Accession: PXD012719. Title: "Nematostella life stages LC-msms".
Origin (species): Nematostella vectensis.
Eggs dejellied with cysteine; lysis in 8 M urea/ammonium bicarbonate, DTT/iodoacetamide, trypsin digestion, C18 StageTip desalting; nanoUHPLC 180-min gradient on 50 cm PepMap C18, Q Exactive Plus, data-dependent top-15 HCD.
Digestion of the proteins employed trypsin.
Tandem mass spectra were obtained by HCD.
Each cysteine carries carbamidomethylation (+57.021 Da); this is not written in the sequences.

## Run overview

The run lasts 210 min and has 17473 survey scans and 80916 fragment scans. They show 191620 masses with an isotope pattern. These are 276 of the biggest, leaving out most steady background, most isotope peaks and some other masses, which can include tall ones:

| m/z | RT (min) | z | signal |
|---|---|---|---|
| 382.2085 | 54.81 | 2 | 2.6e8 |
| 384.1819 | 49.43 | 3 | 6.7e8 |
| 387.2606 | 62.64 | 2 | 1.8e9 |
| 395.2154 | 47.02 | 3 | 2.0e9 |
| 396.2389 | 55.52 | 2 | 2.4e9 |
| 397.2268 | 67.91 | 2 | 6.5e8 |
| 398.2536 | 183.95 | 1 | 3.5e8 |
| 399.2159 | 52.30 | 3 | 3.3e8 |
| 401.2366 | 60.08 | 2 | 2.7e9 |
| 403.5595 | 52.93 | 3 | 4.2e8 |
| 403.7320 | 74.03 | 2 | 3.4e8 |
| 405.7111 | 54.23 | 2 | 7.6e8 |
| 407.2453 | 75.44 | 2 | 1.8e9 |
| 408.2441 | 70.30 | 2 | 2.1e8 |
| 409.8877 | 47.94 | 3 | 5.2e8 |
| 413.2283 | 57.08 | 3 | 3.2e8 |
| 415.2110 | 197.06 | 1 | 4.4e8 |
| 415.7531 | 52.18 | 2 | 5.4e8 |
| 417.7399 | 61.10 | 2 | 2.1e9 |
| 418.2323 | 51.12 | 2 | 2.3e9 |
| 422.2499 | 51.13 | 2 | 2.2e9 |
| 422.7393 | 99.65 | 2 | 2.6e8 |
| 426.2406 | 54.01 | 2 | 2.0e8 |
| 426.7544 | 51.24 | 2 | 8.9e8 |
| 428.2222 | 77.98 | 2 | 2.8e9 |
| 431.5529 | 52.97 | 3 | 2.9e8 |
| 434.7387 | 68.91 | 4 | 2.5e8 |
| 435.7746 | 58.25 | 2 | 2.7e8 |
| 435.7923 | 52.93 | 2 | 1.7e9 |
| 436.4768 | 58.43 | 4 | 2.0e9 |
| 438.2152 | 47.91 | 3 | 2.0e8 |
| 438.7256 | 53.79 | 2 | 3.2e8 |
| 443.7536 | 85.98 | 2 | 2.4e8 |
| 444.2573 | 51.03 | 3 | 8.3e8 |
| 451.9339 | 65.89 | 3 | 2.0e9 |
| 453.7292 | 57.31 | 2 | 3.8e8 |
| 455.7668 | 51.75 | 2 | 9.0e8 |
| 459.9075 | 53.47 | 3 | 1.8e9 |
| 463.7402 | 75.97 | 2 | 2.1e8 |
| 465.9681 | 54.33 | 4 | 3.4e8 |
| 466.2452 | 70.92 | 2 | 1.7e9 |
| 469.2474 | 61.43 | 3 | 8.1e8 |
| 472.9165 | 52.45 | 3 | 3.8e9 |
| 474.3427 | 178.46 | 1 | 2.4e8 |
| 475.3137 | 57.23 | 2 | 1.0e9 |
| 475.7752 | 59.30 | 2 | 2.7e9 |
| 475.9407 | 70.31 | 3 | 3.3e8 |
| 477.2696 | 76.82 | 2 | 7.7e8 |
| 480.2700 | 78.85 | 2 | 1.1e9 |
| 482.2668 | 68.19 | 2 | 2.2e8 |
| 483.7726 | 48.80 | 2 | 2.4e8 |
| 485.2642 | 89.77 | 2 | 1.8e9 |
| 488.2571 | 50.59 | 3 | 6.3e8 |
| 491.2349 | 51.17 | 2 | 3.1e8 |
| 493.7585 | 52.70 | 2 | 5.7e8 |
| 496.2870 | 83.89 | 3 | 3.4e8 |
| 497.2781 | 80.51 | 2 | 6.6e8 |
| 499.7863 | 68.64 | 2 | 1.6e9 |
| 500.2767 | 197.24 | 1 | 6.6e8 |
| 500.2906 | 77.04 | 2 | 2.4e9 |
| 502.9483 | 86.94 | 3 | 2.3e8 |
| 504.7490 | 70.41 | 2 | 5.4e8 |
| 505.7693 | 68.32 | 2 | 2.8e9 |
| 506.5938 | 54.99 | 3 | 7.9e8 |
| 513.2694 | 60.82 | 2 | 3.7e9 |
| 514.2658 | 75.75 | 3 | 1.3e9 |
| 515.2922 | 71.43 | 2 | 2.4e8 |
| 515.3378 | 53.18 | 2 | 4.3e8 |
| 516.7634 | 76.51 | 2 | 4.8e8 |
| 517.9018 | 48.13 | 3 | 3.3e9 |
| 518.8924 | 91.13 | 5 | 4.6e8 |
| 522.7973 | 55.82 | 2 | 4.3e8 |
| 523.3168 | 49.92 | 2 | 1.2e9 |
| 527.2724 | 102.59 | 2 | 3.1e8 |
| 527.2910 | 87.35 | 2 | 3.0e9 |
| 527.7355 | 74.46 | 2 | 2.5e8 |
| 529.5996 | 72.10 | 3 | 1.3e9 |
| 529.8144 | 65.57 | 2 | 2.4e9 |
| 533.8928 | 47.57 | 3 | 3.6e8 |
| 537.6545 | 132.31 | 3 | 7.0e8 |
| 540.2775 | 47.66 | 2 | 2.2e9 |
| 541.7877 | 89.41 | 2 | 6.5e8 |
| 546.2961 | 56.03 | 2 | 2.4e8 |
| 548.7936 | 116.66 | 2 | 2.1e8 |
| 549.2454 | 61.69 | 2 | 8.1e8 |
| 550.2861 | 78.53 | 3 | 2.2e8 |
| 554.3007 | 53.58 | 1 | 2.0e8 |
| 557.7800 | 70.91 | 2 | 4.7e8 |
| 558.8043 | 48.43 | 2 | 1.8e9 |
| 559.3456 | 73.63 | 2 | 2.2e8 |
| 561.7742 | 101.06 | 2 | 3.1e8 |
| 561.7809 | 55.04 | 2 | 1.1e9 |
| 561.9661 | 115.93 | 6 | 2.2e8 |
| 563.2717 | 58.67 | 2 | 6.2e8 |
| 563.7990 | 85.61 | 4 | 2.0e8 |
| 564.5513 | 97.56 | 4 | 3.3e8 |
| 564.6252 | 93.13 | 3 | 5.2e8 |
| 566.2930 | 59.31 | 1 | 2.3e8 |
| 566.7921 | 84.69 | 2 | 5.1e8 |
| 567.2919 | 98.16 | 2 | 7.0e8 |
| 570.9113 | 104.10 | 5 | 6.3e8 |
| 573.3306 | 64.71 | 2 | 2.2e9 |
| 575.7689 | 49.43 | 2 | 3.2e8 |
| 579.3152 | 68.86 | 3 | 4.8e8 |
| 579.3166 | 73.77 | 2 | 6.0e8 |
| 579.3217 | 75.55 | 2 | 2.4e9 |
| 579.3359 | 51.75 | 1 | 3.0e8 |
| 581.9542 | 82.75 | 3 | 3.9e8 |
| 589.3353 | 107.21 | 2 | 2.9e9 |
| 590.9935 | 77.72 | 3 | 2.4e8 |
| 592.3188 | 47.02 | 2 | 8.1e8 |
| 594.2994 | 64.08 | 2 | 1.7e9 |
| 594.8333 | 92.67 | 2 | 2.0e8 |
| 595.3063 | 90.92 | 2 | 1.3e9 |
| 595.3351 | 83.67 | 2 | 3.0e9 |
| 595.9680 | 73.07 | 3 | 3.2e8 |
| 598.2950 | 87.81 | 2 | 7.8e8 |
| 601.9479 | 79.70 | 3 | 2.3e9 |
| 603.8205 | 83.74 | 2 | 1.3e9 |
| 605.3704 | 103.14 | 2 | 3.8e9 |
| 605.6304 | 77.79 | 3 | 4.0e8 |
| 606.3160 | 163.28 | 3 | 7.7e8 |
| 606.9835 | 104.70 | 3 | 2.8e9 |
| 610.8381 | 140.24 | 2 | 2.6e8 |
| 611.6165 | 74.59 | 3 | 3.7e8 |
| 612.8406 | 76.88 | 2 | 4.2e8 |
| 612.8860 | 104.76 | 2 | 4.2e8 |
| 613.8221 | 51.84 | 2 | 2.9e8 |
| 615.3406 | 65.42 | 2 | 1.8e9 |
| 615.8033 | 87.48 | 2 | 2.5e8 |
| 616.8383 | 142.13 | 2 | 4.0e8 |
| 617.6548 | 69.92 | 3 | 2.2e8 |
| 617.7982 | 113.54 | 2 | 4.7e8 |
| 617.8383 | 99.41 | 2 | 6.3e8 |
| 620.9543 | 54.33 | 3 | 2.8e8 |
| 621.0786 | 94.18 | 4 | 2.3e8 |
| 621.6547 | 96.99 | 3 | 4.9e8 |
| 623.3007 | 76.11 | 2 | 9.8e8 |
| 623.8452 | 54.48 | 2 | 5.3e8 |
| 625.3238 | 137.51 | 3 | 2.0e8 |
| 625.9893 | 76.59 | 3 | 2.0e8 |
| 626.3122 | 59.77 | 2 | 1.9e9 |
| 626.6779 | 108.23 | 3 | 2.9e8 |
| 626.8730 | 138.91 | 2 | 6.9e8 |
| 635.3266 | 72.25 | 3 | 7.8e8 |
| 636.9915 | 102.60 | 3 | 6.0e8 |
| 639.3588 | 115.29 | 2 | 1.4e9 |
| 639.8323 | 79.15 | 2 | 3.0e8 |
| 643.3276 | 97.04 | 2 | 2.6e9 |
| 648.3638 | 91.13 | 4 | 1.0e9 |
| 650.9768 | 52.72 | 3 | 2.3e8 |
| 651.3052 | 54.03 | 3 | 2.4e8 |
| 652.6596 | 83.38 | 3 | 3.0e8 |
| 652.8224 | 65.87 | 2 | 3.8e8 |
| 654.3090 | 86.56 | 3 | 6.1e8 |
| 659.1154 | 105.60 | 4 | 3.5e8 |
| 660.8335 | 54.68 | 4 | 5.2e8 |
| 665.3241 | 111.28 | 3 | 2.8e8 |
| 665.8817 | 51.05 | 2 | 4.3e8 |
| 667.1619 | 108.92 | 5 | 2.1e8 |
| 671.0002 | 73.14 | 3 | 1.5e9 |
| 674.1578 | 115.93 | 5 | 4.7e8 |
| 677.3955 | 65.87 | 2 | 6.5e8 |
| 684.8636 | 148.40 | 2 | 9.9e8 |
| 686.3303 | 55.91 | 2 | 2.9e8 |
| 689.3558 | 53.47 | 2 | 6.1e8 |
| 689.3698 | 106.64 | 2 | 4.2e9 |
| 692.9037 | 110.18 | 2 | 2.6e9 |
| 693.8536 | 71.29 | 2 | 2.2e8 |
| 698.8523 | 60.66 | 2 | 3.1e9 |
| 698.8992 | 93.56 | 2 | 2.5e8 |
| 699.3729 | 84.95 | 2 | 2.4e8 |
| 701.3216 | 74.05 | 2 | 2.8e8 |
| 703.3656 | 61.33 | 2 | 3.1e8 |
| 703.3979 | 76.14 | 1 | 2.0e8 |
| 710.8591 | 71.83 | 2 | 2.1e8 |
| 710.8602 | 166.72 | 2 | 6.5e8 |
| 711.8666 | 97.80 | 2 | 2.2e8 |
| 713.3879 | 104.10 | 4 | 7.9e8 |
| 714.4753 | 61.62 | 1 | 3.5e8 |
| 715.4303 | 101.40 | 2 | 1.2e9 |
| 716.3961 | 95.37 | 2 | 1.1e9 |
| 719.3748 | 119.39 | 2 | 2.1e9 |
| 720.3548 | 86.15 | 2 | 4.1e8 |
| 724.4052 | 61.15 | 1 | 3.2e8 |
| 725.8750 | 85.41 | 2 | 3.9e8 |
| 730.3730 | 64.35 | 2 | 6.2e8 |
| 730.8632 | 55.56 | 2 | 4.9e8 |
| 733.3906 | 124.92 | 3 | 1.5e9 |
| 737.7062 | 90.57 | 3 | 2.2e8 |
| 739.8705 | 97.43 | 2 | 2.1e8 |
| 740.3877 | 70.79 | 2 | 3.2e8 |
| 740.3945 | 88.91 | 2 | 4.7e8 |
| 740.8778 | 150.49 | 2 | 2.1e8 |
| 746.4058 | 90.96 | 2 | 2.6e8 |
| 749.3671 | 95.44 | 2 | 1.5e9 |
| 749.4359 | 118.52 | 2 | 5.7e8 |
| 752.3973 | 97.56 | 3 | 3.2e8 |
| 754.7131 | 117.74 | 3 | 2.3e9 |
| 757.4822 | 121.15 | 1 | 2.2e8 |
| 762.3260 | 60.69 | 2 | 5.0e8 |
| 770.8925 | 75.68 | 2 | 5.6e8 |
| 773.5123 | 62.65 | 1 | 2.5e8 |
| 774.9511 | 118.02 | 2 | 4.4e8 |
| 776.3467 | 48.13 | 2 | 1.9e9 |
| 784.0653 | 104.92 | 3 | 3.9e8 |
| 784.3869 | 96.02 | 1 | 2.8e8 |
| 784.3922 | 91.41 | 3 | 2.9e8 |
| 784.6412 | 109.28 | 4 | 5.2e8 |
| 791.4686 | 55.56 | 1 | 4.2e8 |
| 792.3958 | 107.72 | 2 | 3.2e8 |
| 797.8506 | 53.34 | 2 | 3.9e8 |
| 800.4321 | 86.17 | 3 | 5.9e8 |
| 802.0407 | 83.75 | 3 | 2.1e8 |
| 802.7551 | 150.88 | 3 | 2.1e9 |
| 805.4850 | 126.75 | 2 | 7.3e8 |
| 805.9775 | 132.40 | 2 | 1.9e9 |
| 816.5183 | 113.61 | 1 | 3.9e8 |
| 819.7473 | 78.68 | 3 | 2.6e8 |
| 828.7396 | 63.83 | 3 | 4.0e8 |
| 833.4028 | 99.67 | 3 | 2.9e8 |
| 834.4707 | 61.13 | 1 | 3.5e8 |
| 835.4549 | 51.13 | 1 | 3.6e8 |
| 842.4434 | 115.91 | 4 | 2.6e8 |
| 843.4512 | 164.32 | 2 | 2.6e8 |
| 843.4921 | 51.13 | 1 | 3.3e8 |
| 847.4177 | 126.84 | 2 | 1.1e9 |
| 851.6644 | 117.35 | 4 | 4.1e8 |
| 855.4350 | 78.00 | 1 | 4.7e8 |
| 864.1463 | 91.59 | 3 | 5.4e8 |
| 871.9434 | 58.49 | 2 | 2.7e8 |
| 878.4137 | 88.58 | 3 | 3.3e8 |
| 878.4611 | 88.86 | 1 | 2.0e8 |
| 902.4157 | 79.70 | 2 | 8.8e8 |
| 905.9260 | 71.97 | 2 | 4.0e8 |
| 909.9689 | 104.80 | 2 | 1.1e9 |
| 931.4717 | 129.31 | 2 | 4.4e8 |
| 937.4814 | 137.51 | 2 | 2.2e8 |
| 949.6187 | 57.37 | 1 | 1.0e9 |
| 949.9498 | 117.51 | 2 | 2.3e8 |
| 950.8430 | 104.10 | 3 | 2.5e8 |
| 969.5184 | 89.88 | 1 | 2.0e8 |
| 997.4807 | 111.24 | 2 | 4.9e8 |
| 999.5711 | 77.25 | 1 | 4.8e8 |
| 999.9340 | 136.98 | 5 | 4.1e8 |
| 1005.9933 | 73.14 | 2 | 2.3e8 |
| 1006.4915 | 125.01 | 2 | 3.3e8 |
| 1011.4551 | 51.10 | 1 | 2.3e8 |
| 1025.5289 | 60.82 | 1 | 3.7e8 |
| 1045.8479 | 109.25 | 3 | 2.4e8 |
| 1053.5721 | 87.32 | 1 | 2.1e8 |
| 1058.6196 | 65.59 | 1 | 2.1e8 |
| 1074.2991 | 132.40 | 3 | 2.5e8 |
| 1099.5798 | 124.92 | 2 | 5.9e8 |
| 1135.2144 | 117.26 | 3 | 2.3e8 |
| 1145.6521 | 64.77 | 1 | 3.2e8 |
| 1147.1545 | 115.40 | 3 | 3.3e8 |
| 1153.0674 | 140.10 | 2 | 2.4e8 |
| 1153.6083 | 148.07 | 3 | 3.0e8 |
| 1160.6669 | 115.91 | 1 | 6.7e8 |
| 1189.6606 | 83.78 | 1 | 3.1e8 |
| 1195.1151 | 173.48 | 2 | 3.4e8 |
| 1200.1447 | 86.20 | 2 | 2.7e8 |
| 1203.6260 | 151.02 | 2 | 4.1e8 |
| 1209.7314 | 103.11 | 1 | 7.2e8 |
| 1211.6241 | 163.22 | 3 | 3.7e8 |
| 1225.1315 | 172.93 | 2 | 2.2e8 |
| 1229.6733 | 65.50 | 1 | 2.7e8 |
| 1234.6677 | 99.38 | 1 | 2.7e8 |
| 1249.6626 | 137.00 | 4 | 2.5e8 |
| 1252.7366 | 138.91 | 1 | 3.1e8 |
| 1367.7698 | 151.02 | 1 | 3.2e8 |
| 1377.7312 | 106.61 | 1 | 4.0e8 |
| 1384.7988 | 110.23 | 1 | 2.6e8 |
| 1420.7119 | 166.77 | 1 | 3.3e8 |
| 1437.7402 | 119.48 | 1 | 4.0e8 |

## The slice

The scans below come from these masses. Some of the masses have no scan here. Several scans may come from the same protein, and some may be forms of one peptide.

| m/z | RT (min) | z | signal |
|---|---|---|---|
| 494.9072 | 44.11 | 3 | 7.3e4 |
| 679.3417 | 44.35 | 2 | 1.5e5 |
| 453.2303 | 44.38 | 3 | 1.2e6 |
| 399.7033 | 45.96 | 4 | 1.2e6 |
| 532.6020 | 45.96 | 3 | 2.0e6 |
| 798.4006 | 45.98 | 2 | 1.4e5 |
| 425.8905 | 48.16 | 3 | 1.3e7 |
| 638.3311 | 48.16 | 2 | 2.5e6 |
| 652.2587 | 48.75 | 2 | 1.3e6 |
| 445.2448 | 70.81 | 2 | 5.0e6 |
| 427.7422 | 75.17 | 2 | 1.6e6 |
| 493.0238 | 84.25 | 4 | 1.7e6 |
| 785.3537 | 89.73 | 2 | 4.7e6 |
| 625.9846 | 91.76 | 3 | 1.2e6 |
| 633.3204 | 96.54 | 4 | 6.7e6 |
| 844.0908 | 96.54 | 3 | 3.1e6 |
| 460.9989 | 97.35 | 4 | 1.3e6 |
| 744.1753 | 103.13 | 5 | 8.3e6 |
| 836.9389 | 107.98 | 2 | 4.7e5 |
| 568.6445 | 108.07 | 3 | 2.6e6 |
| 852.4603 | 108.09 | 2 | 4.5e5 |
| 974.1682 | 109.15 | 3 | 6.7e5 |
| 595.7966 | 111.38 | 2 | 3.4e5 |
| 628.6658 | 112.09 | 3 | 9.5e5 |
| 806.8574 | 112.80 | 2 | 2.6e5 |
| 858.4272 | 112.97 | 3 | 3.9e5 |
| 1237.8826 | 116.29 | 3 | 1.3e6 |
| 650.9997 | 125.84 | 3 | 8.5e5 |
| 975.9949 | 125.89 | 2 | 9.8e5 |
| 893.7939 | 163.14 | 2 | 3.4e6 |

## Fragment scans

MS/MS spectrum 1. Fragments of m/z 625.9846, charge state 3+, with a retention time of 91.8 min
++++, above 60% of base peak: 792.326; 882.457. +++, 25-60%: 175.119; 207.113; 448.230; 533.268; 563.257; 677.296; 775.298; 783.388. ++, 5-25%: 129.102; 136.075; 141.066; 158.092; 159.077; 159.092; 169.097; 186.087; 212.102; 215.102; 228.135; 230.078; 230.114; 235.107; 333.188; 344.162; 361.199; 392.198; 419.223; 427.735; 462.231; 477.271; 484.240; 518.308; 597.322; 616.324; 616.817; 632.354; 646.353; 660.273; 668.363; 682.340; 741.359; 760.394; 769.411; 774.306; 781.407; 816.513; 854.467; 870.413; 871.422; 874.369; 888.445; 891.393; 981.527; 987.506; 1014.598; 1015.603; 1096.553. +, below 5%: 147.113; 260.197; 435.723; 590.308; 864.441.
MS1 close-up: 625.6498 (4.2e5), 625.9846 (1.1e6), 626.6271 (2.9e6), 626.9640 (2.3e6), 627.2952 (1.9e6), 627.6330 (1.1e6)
Candidates:
1) GTANPATAGFVQNLAESAR with an M+1 precursor - 99%
Assignments: 141.066 is b2-18, 158.092 is y1-17, 159.077 is b2, 175.119 is y1, 212.102 is b3-18, 230.114 is b3, 333.188 is y3, 435.723 is y8-18(2+), 462.231 is y4, 533.268 is y5, 646.353 is y6, 741.359 is b9, 760.394 is y7, 870.413 is b10-18, 871.422 is y8-17

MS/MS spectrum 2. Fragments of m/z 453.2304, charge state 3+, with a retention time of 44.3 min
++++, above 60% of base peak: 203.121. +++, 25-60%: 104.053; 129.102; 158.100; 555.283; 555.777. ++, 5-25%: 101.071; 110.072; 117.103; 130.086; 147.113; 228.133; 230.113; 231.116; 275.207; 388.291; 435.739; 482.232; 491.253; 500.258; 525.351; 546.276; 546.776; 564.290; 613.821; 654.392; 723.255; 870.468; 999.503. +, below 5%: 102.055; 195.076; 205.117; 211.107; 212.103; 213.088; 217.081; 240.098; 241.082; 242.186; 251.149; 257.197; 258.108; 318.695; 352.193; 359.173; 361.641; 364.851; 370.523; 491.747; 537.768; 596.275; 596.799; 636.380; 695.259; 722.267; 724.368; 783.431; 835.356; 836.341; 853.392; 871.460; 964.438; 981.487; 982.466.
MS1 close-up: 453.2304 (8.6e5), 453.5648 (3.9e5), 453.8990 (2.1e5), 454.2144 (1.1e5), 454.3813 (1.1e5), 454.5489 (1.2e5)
Candidates:
1) MVQESEEHLKK - 99%
Assignments: 101.071 is imm(Q), 102.055 is imm(E), 104.053 is imm(M), 110.072 is imm(H), 129.102 is y1-18, 130.086 is y1-17, 147.113 is y1, 203.121 is a2, 217.081 is internal ES, 228.133 is internal VQ, 230.113 is internal QE-28, 231.116 is b2, 240.098 is internal QE-18, 242.186 is internal LK, 251.149 is internal HL, 257.197 is y2-18, 258.108 is internal QE, 275.207 is y2, 318.695 is y5-18(2+), 359.173 is b3, 388.291 is y3, 435.739 is y7(2+), 491.253 is y8-18(2+), 491.747 is y8-17(2+), 500.258 is y8(2+), 525.351 is y4, 555.283 is y9-18(2+), 555.777 is y9-17(2+), 564.290 is y9(2+), 613.821 is y10(2+), 636.380 is y5-18, 654.392 is y5, 783.431 is y6, 870.468 is y7, 981.487 is y8-18, 999.503 is y8

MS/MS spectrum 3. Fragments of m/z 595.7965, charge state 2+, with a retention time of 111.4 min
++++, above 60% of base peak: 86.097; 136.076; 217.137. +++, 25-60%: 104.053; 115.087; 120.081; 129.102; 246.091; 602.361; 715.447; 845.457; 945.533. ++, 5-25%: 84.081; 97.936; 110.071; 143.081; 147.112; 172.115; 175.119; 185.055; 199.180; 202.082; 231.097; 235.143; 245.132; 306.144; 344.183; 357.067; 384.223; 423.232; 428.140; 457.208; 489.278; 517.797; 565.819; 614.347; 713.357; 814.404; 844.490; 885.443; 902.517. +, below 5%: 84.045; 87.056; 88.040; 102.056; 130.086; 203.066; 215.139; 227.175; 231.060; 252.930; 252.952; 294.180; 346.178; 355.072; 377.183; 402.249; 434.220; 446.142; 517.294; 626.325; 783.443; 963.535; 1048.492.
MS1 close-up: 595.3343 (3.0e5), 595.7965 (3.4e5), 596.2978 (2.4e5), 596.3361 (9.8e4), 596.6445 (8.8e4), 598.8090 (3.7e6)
Candidates:
1) (carb)-VYATSFGGFAK - 70%
Assignments: 84.081 is imm(K-17), 115.087 is a1, 120.081 is imm(F), 129.102 is y1-18, 130.086 is y1-17, 136.076 is imm(Y), 143.081 is b1, 147.112 is y1, 306.144 is b2, 377.183 is b3, 434.220 is y9-18(2+), 626.325 is y6, 713.357 is y7, 814.404 is y8, 885.443 is y9, 1048.492 is y10

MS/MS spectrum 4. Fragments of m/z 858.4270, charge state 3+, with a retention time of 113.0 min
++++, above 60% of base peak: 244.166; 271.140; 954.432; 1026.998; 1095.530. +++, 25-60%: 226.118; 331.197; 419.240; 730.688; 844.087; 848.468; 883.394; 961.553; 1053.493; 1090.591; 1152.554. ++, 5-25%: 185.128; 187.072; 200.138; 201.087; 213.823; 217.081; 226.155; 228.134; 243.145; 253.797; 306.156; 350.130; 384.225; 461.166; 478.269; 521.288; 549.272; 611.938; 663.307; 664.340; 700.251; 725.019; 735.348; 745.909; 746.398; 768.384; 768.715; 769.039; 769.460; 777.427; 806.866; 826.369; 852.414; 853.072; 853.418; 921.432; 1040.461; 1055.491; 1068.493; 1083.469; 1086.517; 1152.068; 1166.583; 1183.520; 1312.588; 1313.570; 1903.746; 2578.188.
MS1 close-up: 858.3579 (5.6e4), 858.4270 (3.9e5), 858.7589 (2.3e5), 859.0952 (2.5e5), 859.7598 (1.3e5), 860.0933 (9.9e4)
Candidates:
1) (carb)-NIIHGSDSTDSANKEIALWFSPK - 75%
Assignments: 185.128 is internal IA, 217.081 is internal TD, 226.155 is y2-18, 243.145 is a2, 244.166 is y2, 271.140 is b2, 331.197 is y3, 384.225 is b3, 478.269 is y4, 521.288 is b4, 664.340 is y5, 730.688 is y20(3+), 745.909 is y13(2+), 768.384 is y21(3+), 768.715 is y21(3+) 13C, 777.427 is y6, 806.866 is b15(2+), 848.468 is y7, 852.414 is prec-18(3+), 961.553 is y8, 1026.998 is y19(2+), 1083.469 is b10, 1086.517 is y20-18(2+), 1090.591 is y9, 1095.530 is y20(2+), 1152.068 is y21(2+)

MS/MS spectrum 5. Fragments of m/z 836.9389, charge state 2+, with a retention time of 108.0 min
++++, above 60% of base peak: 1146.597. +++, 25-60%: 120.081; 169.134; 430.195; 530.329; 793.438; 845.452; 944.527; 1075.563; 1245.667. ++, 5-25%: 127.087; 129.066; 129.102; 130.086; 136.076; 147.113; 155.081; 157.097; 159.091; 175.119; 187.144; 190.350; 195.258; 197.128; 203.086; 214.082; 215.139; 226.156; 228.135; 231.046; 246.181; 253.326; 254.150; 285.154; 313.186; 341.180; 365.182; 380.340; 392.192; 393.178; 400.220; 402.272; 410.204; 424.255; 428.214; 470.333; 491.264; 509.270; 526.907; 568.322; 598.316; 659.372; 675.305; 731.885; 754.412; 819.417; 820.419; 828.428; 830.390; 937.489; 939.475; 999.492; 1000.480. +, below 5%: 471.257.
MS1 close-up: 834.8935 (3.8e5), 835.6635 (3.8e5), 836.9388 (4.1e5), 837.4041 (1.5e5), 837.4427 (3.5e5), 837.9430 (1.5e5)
Candidates:
1) SSGPVVAMVWEGAGVVK - 99%
Assignments: 127.087 is internal GP-28, 129.066 is internal GA, 129.102 is y1-18, 130.086 is y1-17, 147.113 is y1, 155.081 is internal GP, 157.097 is internal GV, 159.091 is imm(W), 169.134 is internal PV-28, 197.128 is internal PV, 203.086 is internal AM, 214.082 is b3-18, 228.135 is internal AGV, 246.181 is y2, 254.150 is internal GPV, 285.154 is internal GAGV, 341.180 is internal SGPV, 400.220 is a5, 402.272 is y4, 410.204 is b5-18, 428.214 is b5, 509.270 is b6-18, 530.329 is y6, 598.316 is b7, 659.372 is y7, 828.428 is b9, 845.452 is y8, 944.527 is y9, 1075.563 is y10, 1146.597 is y11, 1245.667 is y12

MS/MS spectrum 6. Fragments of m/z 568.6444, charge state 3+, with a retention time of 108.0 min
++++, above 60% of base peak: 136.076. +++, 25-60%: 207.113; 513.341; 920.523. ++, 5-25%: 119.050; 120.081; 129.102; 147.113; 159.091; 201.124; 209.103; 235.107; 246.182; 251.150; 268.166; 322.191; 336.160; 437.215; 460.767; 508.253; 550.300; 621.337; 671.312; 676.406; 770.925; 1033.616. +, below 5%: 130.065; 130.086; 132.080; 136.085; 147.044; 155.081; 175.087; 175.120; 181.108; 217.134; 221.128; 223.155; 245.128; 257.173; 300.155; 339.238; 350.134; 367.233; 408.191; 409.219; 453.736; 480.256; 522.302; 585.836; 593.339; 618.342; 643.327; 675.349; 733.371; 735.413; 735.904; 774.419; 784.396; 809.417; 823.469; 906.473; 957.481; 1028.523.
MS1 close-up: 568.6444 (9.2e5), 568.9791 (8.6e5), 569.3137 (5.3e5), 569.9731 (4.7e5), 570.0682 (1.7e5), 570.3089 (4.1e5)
Candidates:
1) YADLAHLPFYPGLVK - 99%
Assignments: 120.081 is imm(F), 129.102 is y1-18, 130.086 is y1-17, 136.076 is imm(Y), 147.113 is y1, 155.081 is internal PG, 181.108 is internal AH-28, 207.113 is a2, 209.103 is internal AH, 217.134 is internal PF-28, 223.155 is internal HL-28, 235.107 is b2, 245.128 is internal PF, 246.182 is y2, 251.150 is internal HL, 257.173 is y5(2+), 268.166 is internal PGL, 300.155 is internal ADL, 336.160 is b6(2+), 350.134 is b3, 367.233 is internal PGLV, 408.191 is internal PFY, 437.215 is internal DLAH, 460.767 is y8(2+), 513.341 is y5, 585.836 is y10(2+), 671.312 is b6, 675.349 is internal PFYPGL, 676.406 is y6, 735.413 is y13(2+), 770.925 is y14(2+), 784.396 is b7, 823.469 is y7, 920.523 is y8, 1028.523 is b9, 1033.616 is y9

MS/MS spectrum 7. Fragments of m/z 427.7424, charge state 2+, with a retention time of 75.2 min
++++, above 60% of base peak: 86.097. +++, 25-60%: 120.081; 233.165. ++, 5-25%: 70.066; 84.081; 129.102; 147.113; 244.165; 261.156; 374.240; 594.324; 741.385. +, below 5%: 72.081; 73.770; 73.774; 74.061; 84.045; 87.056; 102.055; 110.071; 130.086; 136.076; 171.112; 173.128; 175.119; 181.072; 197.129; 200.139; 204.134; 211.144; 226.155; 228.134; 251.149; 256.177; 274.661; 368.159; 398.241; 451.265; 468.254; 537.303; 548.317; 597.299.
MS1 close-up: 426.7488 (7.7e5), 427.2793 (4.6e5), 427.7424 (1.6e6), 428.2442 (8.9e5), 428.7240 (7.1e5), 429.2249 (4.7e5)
Candidates:
1) LFGYIGGK - 99%
Assignments: 84.081 is imm(K-17), 86.097 is imm(L/I), 120.081 is imm(F), 129.102 is y1-18, 130.086 is y1-17, 136.076 is imm(Y), 147.113 is y1, 171.112 is internal IG, 204.134 is y2, 228.134 is internal IGG, 233.165 is a2, 261.156 is b2, 368.159 is internal FGY, 374.240 is y4, 537.303 is y5, 594.324 is b5, 741.385 is y7

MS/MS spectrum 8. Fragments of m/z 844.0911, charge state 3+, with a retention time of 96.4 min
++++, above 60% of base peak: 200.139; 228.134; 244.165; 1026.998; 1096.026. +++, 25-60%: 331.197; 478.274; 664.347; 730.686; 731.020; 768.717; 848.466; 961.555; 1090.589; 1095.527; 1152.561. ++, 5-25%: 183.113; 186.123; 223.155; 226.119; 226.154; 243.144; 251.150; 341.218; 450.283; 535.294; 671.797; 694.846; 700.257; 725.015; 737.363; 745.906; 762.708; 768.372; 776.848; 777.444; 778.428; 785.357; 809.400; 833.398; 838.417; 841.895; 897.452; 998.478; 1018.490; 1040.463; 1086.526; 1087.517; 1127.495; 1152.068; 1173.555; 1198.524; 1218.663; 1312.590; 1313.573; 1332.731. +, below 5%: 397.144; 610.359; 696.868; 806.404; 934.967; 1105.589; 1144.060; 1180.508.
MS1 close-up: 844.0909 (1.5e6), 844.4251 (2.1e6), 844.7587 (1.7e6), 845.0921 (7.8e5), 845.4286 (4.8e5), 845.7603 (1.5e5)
Candidates:
1) NIIHGSDSTDSANKEIALWFSPK - 99%
Assignments: 200.139 is a2, 223.155 is internal IH-28, 226.154 is y2-18, 228.134 is b2, 243.144 is internal NK, 244.165 is y2, 251.150 is internal IH, 331.197 is y3, 341.218 is b3, 397.144 is internal HGSD, 450.283 is a4, 478.274 is b4, 535.294 is b5, 664.347 is y5, 730.686 is y20(3+), 731.020 is y20(3+) 13C, 737.363 is b7, 745.906 is y13(2+), 776.848 is b15-17(2+), 777.444 is y6, 785.357 is b15(2+), 833.398 is b16-17(2+), 838.417 is prec-17(3+), 841.895 is b16(2+), 848.466 is y7, 897.452 is y16(2+), 961.555 is y8, 998.478 is y18(2+), 1018.490 is b19-17(2+), 1026.998 is b19(2+), 1040.463 is b10, 1086.526 is y20-18(2+), 1090.589 is y9, 1095.527 is y20(2+), 1096.026 is y20(2+) 13C, 1127.495 is b11, 1144.060 is b21(2+), 1152.068 is y21(2+), 1152.561 is y21(2+) 13C, 1180.508 is b12-18, 1198.524 is b12, 1312.590 is b13, 1332.731 is y11

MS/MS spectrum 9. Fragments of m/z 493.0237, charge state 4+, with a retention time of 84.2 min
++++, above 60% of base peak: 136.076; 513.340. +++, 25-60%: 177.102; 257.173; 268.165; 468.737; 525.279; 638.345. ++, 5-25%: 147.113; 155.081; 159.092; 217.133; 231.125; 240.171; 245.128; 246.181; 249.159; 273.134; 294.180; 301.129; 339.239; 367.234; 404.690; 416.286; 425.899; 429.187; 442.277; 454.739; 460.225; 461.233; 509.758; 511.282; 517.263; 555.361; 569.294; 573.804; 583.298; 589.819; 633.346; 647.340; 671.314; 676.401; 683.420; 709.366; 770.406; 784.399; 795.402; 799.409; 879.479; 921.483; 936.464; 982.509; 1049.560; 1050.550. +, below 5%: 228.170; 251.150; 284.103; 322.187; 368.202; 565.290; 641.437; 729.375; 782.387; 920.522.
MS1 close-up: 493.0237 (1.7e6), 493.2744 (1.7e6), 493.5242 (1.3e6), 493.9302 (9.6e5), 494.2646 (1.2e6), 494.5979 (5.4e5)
Compared with scan 6, the neutral mass is about 265.15 Da heavier. The peaks in common include scan 6's y1, y2, y5, y5(2+), y6 and y8. Moved by the same mass, divided by the ion's charge: scan 6's b6 to 936.464 (b8 here), b6(2+) to 468.737 (b8(2+) here), b7 to 1049.560 (b9 here).
Candidates:
1) KHYADLAHLPFYPGLVK - 99%
Assignments: 136.076 is imm(Y), 147.113 is y1, 155.081 is internal PG, 217.133 is internal PF-28, 228.170 is y2-18, 245.128 is internal PF, 246.181 is y2, 251.150 is internal HL, 257.173 is y5(2+), 268.165 is internal PGL, 273.134 is internal HY-28, 301.129 is internal HY, 322.187 is internal LAH, 367.234 is internal PGLV, 416.286 is y4, 460.225 is b8-17(2+), 468.737 is b8(2+), 513.340 is y5, 525.279 is b9(2+), 565.290 is b10-17(2+), 573.804 is b10(2+), 647.340 is b11(2+), 676.401 is y6, 782.387 is b7-17, 799.409 is b7, 920.522 is y8, 936.464 is b8, 1049.560 is b9

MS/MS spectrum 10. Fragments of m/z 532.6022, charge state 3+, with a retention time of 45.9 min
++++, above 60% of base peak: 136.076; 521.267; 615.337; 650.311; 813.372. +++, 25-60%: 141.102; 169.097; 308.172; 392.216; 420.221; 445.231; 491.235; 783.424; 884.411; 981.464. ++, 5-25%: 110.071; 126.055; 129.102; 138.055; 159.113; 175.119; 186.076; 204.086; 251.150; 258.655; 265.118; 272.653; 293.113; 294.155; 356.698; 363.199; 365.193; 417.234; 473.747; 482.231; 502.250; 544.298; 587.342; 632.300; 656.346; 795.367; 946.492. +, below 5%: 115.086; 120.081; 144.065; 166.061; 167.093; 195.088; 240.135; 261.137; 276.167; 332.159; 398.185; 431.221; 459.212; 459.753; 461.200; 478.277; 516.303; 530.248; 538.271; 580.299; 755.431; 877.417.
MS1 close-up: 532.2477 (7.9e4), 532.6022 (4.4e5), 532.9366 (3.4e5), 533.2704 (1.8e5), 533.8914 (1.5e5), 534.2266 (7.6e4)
Candidates:
1) LHGHVAPAYETGSTR - 99%
Assignments: 110.071 is imm(H), 136.076 is imm(Y), 141.102 is internal AP-28, 167.093 is internal HG-28, 169.097 is internal AP, 175.119 is y1, 195.088 is internal HG, 240.135 is internal APA, 251.150 is b2, 261.137 is y5(2+), 265.118 is internal YE-28, 272.653 is b5(2+), 276.167 is y2, 293.113 is internal YE, 294.155 is internal GHV, 308.172 is b3, 332.159 is internal PAY, 356.698 is b7(2+), 363.199 is y3, 365.193 is internal GHVA, 392.216 is b8(2+), 398.185 is y7-18(2+), 417.234 is a4, 420.221 is y4, 445.231 is b4, 461.200 is internal PAYE, 473.747 is b9(2+), 482.231 is y9-18(2+), 491.235 is y9(2+), 516.303 is a5, 521.267 is y5, 538.271 is b10(2+), 544.298 is b5, 587.342 is a6, 615.337 is b6, 632.300 is y6-18, 650.311 is y6, 755.431 is a8, 783.424 is b8, 795.367 is y7-18, 813.372 is y7, 884.411 is y8, 946.492 is b9, 981.464 is y9

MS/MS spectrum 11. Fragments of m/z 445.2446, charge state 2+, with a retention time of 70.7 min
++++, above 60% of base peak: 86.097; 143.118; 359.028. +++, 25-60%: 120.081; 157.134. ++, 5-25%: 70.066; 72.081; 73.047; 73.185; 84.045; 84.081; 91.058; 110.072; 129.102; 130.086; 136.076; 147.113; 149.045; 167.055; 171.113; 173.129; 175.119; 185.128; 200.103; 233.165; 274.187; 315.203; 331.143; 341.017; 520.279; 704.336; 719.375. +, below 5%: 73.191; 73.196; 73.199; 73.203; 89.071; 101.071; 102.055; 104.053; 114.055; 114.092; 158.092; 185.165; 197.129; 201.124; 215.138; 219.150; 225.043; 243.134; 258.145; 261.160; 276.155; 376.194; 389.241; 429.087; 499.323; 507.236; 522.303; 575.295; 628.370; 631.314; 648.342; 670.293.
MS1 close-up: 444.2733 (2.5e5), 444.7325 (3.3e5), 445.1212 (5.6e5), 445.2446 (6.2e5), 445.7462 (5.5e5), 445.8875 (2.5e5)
Candidates:
1) GLAQMLEK - 99%
Assignments: 84.045 is imm(E-18), 84.081 is imm(K-17), 86.097 is imm(L/I), 101.071 is imm(Q), 102.055 is imm(E), 104.053 is imm(M), 129.102 is y1-18, 130.086 is y1-17, 143.118 is a2, 147.113 is y1, 171.113 is b2, 258.145 is y2-18, 276.155 is y2, 331.143 is internal AQM, 389.241 is y3, 520.279 is y4, 631.314 is y5-17, 648.342 is y5, 719.375 is y6

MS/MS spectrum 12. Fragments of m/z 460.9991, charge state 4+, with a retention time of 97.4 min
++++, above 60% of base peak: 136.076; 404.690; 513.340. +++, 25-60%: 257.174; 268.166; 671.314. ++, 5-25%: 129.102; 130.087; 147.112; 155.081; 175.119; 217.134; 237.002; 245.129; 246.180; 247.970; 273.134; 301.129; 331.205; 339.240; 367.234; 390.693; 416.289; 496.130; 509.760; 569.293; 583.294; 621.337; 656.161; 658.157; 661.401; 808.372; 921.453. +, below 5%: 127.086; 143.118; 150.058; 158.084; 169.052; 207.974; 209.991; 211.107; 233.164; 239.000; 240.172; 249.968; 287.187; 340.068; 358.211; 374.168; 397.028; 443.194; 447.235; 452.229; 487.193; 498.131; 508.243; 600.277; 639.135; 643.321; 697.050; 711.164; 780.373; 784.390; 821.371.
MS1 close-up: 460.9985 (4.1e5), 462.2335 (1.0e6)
Compared with scan 9, this peptide measures about 128.10 Da lighter. Shared peaks include that scan's y1, y2, y4, y5 and y5(2+). Shifted by that mass, divided by the ion's charge: scan 9's b7 to 671.314 (b6 here), b8 to 808.372 (b7 here), b8(2+) to 404.690 (b7(2+) here), b9 to 921.453 (b8 here), b10(2+) to 509.760 (b9(2+) here).
Candidates:
1) HYADLAHLPFYPGLVK - 99%
Assignments: 127.086 is internal PG-28, 129.102 is y1-18, 130.087 is y1-17, 136.076 is imm(Y), 147.112 is y1, 155.081 is internal PG, 217.134 is internal PF-28, 245.129 is internal PF, 246.180 is y2, 257.174 is y5(2+), 268.166 is internal PGL, 273.134 is a2, 301.129 is b2, 358.211 is internal LPF, 367.234 is internal PGLV, 404.690 is b7(2+), 416.289 is y4, 452.229 is b8-18(2+), 487.193 is b4, 509.760 is b9(2+), 513.340 is y5, 583.294 is b10(2+), 600.277 is b5, 643.321 is a6, 671.314 is b6, 780.373 is a7, 808.372 is b7, 921.453 is b8

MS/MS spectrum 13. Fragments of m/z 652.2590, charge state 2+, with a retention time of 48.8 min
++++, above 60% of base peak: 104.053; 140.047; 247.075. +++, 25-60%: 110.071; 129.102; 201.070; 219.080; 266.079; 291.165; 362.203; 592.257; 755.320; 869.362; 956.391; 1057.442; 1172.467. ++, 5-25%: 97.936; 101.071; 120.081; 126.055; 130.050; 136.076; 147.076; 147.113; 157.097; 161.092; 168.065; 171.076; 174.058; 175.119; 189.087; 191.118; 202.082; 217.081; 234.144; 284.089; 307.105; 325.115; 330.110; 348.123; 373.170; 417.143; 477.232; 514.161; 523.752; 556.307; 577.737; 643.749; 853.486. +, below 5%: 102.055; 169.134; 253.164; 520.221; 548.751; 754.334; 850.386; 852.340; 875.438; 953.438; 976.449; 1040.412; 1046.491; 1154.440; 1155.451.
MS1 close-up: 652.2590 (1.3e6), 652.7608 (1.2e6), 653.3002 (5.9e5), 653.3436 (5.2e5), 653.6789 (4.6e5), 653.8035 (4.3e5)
Candidates:
1) MDTSNYDDAGSK - 99%
Assignments: 104.053 is imm(M), 129.102 is y1-18, 136.076 is imm(Y), 147.113 is y1, 161.092 is internal TS-28, 171.076 is internal TS-18, 189.087 is internal TS, 202.082 is internal SN, 217.081 is internal DT, 219.080 is a2, 234.144 is y2, 247.075 is b2, 291.165 is y3, 330.110 is b3-18, 348.123 is b3, 362.203 is y4, 417.143 is b4-18, 477.232 is y5, 520.221 is y10-18(2+), 577.737 is y11-18(2+), 592.257 is y6, 643.749 is prec-17(2+), 755.320 is y7, 852.340 is y8-17, 869.362 is y8, 956.391 is y9, 1040.412 is y10-17, 1057.442 is y10, 1155.451 is y11-17, 1172.467 is y11

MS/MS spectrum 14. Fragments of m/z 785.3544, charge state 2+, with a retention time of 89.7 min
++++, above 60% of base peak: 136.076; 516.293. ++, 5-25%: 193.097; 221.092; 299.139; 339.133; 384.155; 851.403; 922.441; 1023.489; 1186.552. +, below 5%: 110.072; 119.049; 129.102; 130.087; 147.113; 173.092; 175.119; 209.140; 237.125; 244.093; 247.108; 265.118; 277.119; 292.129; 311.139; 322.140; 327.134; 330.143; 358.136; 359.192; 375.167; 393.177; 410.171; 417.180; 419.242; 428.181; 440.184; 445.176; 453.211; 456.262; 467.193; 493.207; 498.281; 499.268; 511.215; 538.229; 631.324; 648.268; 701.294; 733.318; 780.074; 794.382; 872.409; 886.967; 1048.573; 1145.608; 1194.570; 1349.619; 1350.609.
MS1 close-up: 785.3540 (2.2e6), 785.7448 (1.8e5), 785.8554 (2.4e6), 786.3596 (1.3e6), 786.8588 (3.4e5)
Candidates:
1) GYYYTAGYDPPFR - 99%
Assignments: 136.076 is imm(Y), 173.092 is internal TA, 175.119 is y1, 193.097 is a2, 221.092 is b2, 237.125 is internal YT-28, 247.108 is internal YT-18, 265.118 is internal YT, 292.129 is internal AGY, 299.139 is internal YY-28, 327.134 is internal YY, 384.155 is b3, 393.177 is internal YTAG, 410.171 is internal YYT-18, 419.242 is y3, 428.181 is internal YYT, 453.211 is y8-17(2+), 498.281 is y4-18, 499.268 is y4-17, 516.293 is y4, 631.324 is y5, 648.268 is b5, 701.294 is b6-18, 794.382 is y6, 851.403 is y7, 922.441 is y8, 1023.489 is y9, 1186.552 is y10, 1349.619 is y11

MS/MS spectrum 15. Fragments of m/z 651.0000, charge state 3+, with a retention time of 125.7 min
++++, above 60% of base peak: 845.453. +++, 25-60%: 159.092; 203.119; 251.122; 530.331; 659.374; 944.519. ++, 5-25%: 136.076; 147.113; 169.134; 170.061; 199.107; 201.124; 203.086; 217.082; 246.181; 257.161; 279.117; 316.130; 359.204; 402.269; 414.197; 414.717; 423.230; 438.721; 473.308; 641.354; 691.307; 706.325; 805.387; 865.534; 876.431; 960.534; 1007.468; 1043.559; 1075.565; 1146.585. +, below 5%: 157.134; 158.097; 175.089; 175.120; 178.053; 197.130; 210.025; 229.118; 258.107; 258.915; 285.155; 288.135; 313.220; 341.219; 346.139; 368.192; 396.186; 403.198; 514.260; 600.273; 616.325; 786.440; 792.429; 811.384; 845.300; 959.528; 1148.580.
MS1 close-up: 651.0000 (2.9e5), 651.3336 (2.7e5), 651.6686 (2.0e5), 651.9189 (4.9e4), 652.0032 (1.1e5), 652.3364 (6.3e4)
Against scan 5, this peptide measures about 278.11 Da heavier. The peaks in common include that scan's y1, y2, y4, y6, y7, y8, y9 and y10. Moved by the same mass: that scan's b5 to 706.325 (b7 here), b7 to 876.431 (b9 here).
Candidates:
1) FMSSGPVVAMVWEGAGVVK - 99%
Assignments: 147.113 is y1, 159.092 is imm(W), 169.134 is internal PV-28, 175.089 is internal AM-28, 197.130 is internal PV, 203.086 is internal AM, 246.181 is y2, 251.122 is a2, 258.107 is internal EGA, 279.117 is b2, 285.155 is internal GAGV, 288.135 is internal WE-28, 316.130 is internal WE, 402.269 is y4, 414.717 is y8-17(2+), 423.230 is y8(2+), 473.308 is y5, 530.331 is y6, 659.374 is y7, 706.325 is b7, 805.387 is b8, 845.453 is y8, 876.431 is b9, 944.519 is y9, 1007.468 is b10, 1075.565 is y10

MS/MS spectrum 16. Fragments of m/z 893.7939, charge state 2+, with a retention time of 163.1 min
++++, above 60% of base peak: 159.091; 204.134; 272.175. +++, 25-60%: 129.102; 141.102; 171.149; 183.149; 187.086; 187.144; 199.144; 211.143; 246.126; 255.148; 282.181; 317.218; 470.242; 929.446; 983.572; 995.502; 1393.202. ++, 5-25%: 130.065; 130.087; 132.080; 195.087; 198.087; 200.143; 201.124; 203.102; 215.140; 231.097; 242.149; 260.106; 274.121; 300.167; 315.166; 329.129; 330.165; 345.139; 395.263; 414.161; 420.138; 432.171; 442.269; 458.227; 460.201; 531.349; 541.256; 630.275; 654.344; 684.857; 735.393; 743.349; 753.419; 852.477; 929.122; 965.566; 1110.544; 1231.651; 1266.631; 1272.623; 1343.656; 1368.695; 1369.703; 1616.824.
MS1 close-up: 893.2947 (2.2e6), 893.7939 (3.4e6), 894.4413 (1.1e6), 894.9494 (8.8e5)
Candidates: unknown

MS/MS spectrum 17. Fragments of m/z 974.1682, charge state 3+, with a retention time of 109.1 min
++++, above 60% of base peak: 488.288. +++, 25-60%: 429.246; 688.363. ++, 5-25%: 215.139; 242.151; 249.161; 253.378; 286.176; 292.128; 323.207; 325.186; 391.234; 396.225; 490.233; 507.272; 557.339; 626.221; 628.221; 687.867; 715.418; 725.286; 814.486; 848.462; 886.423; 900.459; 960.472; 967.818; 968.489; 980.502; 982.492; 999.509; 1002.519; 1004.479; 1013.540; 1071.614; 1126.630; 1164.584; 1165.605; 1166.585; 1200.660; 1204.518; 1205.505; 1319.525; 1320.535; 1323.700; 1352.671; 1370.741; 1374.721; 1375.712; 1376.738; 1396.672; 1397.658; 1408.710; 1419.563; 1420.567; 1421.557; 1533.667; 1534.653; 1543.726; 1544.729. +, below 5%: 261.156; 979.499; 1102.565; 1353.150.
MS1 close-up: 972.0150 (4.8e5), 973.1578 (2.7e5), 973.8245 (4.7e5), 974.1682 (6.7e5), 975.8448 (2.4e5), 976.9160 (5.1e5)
Candidates:
1) TLAMANFHLPGDAGFPLNAMYQKPANK with an M+3 precursor - 90%
Assignments: 215.139 is b2, 261.156 is y2, 286.176 is b3, 325.186 is internal PLN, 396.225 is internal PLNA, 429.246 is y4, 557.339 is y5, 687.867 is y12(2+), 688.363 is y12(2+) 13C, 848.462 is y7, 886.423 is b8, 979.499 is y8, 980.502 is y8 13C, 999.509 is b9, 1164.584 is y10, 1374.721 is y12, 1396.672 is b14, 1408.710 is y26(2+), 1543.726 is b15, 1544.729 is b15 13C

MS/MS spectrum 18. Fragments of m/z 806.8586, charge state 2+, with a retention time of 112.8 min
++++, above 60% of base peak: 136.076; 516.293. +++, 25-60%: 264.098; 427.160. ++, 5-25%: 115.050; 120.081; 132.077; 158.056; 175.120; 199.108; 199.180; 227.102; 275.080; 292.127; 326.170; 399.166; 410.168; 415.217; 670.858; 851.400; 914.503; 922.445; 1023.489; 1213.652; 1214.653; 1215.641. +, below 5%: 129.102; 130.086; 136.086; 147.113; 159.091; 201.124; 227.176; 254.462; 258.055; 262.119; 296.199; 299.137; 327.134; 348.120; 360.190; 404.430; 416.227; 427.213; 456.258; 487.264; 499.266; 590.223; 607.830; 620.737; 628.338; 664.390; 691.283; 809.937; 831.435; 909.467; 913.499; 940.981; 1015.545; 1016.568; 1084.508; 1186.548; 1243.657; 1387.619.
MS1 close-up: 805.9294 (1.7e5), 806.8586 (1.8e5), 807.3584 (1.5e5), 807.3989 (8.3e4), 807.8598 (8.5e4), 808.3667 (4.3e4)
Relative to scan 14, this peptide measures about 43.01 Da heavier. The peaks in common include that scan's y1, y4, y7, y8, y9 and y10. Shifted by that mass: that scan's b2 to 264.098, b3 to 427.160, b5 to 691.283.
Candidates:
1) (carb)-GYYYTAGYDPPFR - 85%
Assignments: 120.081 is imm(F), 136.076 is imm(Y), 175.120 is y1, 264.098 is b2, 292.127 is internal AGY, 299.137 is internal YY-28, 327.134 is internal YY, 399.166 is a3, 427.160 is b3, 499.266 is y4-17, 516.293 is y4, 590.223 is b4, 691.283 is b5, 851.400 is y7, 922.445 is y8, 1023.489 is y9, 1186.548 is y10

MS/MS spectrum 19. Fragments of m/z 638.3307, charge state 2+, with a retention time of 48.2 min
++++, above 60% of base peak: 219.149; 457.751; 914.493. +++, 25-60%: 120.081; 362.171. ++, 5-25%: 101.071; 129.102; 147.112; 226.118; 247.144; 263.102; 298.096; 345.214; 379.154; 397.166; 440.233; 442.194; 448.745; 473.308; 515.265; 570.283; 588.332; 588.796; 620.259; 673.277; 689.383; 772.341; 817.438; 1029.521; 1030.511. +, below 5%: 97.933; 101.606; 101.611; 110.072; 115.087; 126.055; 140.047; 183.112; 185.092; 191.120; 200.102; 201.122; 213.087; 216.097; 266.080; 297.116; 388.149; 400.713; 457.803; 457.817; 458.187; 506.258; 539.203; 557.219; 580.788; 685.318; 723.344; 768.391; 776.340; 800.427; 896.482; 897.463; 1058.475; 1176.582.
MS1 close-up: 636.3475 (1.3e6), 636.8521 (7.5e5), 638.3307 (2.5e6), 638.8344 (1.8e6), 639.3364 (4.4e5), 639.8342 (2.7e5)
Candidates:
1) VFDPQTDKPTK - 99%
Assignments: 101.071 is imm(Q), 120.081 is imm(F), 129.102 is y1-18, 147.112 is y1, 185.092 is internal DP-28, 213.087 is internal DP, 219.149 is a2, 226.118 is internal PQ, 247.144 is b2, 263.102 is internal FD, 345.214 is y3, 362.171 is b3, 400.713 is y7-17(2+), 442.194 is internal DPQT, 448.745 is y8-18(2+), 457.751 is y8(2+), 473.308 is y4, 506.258 is y9-18(2+), 515.265 is y9(2+), 588.332 is y5, 588.796 is y10(2+), 689.383 is y6, 817.438 is y7, 896.482 is y8-18, 897.463 is y8-17, 914.493 is y8, 1029.521 is y9, 1176.582 is y10

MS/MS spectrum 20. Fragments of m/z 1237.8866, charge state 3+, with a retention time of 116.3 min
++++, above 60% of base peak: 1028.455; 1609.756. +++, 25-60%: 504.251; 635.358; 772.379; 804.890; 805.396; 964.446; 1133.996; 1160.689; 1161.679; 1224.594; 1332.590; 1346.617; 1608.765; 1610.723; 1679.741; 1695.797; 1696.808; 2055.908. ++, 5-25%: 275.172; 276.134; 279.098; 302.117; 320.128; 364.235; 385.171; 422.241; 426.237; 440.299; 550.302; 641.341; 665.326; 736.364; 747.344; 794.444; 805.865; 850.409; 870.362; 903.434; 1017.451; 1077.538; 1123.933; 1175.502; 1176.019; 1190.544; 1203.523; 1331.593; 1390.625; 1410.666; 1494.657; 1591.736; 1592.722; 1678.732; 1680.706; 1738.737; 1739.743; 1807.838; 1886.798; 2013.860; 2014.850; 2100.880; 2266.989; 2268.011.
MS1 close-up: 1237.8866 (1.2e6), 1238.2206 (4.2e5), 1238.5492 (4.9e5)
Candidates:
1) SMTMSFFTSPSQLPNPPAADDETVFHEENPEMK - 60%
Assignments: 302.117 is b3-18, 320.128 is b3, 426.237 is internal PSQL, 504.251 is y4, 747.344 is y6, 1028.455 is y18(2+), 1133.996 is y20(2+), 1190.544 is y21(2+), 1346.617 is y24(2+), 2055.908 is y18, 2266.989 is y20, 2268.011 is y20 13C
Apparently also in the isolation window: LRGLCGDMNGEQYDEFQSPTGEFLNNADQFQK (3+, m/z 1236.88): 275.172 is y2, 422.241 is y3, 440.299 is b4, 550.302 is y4, 665.326 is y5, 736.364 is y6, 772.379 is b7, 850.409 is y7, 964.446 is y8, 1077.538 is y9, 1203.523 is b11, 1331.593 is b12, 1410.666 is y12, 1494.657 is b13, 1608.765 is y14, 1695.797 is y15, 2013.860 is b17, 2100.880 is b18

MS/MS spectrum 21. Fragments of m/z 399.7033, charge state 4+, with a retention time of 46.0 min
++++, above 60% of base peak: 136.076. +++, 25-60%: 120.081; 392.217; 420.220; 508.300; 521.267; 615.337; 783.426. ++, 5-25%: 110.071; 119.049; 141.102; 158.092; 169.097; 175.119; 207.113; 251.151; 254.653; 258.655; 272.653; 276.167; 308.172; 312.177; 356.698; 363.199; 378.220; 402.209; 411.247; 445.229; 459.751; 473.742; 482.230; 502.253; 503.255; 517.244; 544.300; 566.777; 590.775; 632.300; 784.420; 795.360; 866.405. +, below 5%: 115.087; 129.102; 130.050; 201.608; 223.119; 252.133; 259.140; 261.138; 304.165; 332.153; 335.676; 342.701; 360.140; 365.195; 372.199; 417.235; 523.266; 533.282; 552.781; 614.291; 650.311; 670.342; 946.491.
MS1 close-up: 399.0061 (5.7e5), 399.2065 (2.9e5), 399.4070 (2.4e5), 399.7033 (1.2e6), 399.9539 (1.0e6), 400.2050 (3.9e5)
Same neutral mass as scan 10, at another charge and at about the same time. Shared peaks include that scan's b9, y1, y2, y3, y4, y5, y5(2+) and y6.
Candidates:
1) LHGHVAPAYETGSTR - 99%
Assignments: 110.071 is imm(H), 136.076 is imm(Y), 141.102 is internal AP-28, 158.092 is y1-17, 169.097 is internal AP, 175.119 is y1, 201.608 is y4-18(2+), 223.119 is b4(2+), 251.151 is b2, 252.133 is y5-18(2+), 259.140 is y2-17, 261.138 is y5(2+), 272.653 is b5(2+), 276.167 is y2, 308.172 is b3, 356.698 is b7(2+), 363.199 is y3, 365.195 is internal GHVA, 392.217 is b8(2+), 402.209 is y4-18, 417.235 is a4, 420.220 is y4, 445.229 is b4, 482.230 is y9-18(2+), 503.255 is y5-18, 521.267 is y5, 544.300 is b5, 615.337 is b6, 632.300 is y6-18, 650.311 is y6, 783.426 is b8, 795.360 is y7-18, 866.405 is y8-18, 946.491 is b9

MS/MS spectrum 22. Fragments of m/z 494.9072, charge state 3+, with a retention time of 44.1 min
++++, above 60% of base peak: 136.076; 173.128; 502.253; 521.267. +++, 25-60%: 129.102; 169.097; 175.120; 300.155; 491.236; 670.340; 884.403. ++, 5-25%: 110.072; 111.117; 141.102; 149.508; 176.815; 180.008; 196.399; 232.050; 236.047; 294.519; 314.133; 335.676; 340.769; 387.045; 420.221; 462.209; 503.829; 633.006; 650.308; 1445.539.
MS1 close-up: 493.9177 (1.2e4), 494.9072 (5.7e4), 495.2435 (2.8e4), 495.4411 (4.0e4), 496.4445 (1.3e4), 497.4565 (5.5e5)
Against scan 21, this peptide measures about 113.08 Da lighter. Shared peaks include scan 21's y1, y4, y5 and y6. Moved by the same mass, divided by the ion's charge: that scan's b6 to 502.253 (b5 here), b7(2+) to 300.155 (b6(2+) here), b8 to 670.340 (b7 here), b8(2+) to 335.676 (b7(2+) here).
Candidates:
1) HGHVAPAYETGSTR - 99%
Assignments: 110.072 is imm(H), 136.076 is imm(Y), 141.102 is internal AP-28, 169.097 is internal AP, 175.120 is y1, 300.155 is b6(2+), 314.133 is b3-18, 335.676 is b7(2+), 420.221 is y4, 491.236 is y9(2+), 502.253 is b5, 521.267 is y5, 650.308 is y6, 670.340 is b7, 884.403 is y8

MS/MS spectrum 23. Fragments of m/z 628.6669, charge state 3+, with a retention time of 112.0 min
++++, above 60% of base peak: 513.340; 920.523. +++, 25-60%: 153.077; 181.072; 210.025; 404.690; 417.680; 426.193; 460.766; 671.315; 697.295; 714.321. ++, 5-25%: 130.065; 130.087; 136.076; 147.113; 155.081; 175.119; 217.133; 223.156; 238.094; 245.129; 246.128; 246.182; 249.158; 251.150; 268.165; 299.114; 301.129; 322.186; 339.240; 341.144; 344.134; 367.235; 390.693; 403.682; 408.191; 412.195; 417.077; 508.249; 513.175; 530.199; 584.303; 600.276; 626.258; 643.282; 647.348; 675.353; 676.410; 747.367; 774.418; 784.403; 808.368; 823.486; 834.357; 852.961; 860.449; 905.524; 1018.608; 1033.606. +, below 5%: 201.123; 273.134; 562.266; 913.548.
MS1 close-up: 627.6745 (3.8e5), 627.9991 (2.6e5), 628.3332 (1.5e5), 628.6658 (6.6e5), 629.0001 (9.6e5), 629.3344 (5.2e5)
Compared with scan 12, the neutral mass is about 43.01 Da heavier. Shared peaks include scan 12's y1, y2 and y5. Shifted by that mass, divided by the ion's charge: scan 12's b2 to 344.134, b4 to 530.199, b5 to 643.282, b6 to 714.321, b7(2+) to 426.193.
Candidates:
1) (carb)-HYADLAHLPFYPGLVK - 85%
Assignments: 130.087 is y1-17, 136.076 is imm(Y), 147.113 is y1, 153.077 is a1, 155.081 is internal PG, 181.072 is b1, 217.133 is internal PF-28, 223.156 is internal HL-28, 245.129 is internal PF, 246.182 is y2, 251.150 is internal HL, 268.165 is internal PGL, 322.186 is internal LAH, 344.134 is b2, 367.235 is internal PGLV, 408.191 is internal PFY, 426.193 is b7(2+), 460.766 is y8(2+), 513.340 is y5, 530.199 is b4, 562.266 is internal PFYPG, 643.282 is b5, 675.353 is internal PFYPGL, 676.410 is y6, 714.321 is b6, 920.523 is y8, 1033.606 is y9

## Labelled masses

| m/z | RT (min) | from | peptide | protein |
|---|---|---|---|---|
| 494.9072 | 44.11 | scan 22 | HGHVAPAYETGSTR | Choline/carnitine acyltransferase domain-containing protein (A7T6K7) |
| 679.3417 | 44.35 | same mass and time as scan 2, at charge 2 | MVQESEEHLKK | nucleoside-diphosphate kinase (A7SE67) |
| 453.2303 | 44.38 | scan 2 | MVQESEEHLKK | nucleoside-diphosphate kinase (A7SE67) |
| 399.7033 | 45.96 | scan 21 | LHGHVAPAYETGSTR | Choline/carnitine acyltransferase domain-containing protein (A7T6K7) |
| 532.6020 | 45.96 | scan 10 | LHGHVAPAYETGSTR | Choline/carnitine acyltransferase domain-containing protein (A7T6K7) |
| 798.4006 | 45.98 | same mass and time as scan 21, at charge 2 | LHGHVAPAYETGSTR | Choline/carnitine acyltransferase domain-containing protein (A7T6K7) |
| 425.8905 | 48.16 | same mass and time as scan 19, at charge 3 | VFDPQTDKPTK | Actin-related protein 2/3 complex subunit 3 (A7SA67) |
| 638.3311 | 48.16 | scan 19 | VFDPQTDKPTK | Actin-related protein 2/3 complex subunit 3 (A7SA67) |
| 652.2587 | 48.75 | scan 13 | MDTSNYDDAGSK | Heme-binding protein 1 (A7SAG2) |
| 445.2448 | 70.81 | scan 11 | GLAQMLEK | Casein kinase II subunit beta (A7SG27) |
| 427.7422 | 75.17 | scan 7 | LFGYIGGK | Heme-binding protein 1 (A7SAG2) |
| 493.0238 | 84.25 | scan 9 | KHYADLAHLPFYPGLVK | nucleoside-diphosphate kinase (A7SE67) |
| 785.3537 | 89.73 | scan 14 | GYYYTAGYDPPFR | Heme-binding protein 1 (A7SAG2) |
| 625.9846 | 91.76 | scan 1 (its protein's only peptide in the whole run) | GTANPATAGFVQNLAESAR with an M+1 precursor | v1g226489 (rests on one peptide) |
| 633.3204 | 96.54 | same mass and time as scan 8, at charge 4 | NIIHGSDSTDSANKEIALWFSPK | nucleoside-diphosphate kinase (A7SE67) |
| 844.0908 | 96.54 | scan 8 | NIIHGSDSTDSANKEIALWFSPK | nucleoside-diphosphate kinase (A7SE67) |
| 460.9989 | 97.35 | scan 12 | HYADLAHLPFYPGLVK | nucleoside-diphosphate kinase (A7SE67) |
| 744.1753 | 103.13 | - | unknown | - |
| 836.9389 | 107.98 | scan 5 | SSGPVVAMVWEGAGVVK | nucleoside-diphosphate kinase (A7SE67) |
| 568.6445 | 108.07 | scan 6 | YADLAHLPFYPGLVK | nucleoside-diphosphate kinase (A7SE67) |
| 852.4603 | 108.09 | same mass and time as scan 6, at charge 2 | YADLAHLPFYPGLVK | nucleoside-diphosphate kinase (A7SE67) |
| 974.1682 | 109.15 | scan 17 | TLAMANFHLPGDAGFPLNAMYQKPANK with an M+3 precursor | Actin-related protein 2/3 complex subunit 3 (A7SA67) |
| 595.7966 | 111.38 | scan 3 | (carb)-VYATSFGGFAK (uncertain) | Heme-binding protein 1 (A7SAG2), if the peptide is right |
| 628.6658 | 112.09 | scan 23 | (carb)-HYADLAHLPFYPGLVK | nucleoside-diphosphate kinase (A7SE67) |
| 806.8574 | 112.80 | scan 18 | (carb)-GYYYTAGYDPPFR | Heme-binding protein 1 (A7SAG2) |
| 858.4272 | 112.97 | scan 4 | (carb)-NIIHGSDSTDSANKEIALWFSPK (uncertain) | nucleoside-diphosphate kinase (A7SE67), if the peptide is right |
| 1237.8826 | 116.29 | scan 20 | SMTMSFFTSPSQLPNPPAADDETVFHEENPEMK (uncertain) | Heme-binding protein 1 (A7SAG2), if the peptide is right |
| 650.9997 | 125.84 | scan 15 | FMSSGPVVAMVWEGAGVVK | nucleoside-diphosphate kinase (A7SE67) |
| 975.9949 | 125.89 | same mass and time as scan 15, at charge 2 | FMSSGPVVAMVWEGAGVVK | nucleoside-diphosphate kinase (A7SE67) |
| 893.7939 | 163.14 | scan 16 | unknown | - |

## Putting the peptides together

- Scans 2, 5, 6, 8, 9, 12, 15 and 23: 7 peptides of nucleoside-diphosphate kinase (NEMVEDRAFT_v1g115087, A7SE67). These scans cover residues 52-97 and 127-149 of its 165 residues. Scan 4 may belong here too.
- Scans 7, 13, 14 and 18: 3 peptides of Heme-binding protein 1 (NEMVEDRAFT_v1g111050, A7SAG2). These scans cover residues 28-39, 44-51 and 146-158 of its 174 residues. Scans 3 and 20 may belong here too.
- Scans 10, 21 and 22: 2 peptides of Choline/carnitine acyltransferase domain-containing protein (NEMVEDRAFT_v1g416, A7T6K7). These scans cover residues 381-395 of its 493 residues.
- Scans 17 and 19: 2 peptides of Actin-related protein 2/3 complex subunit 3 (NEMVEDRAFT_v1g235176, A7SA67). These scans cover residues 95-121 and 146-156 of its 176 residues.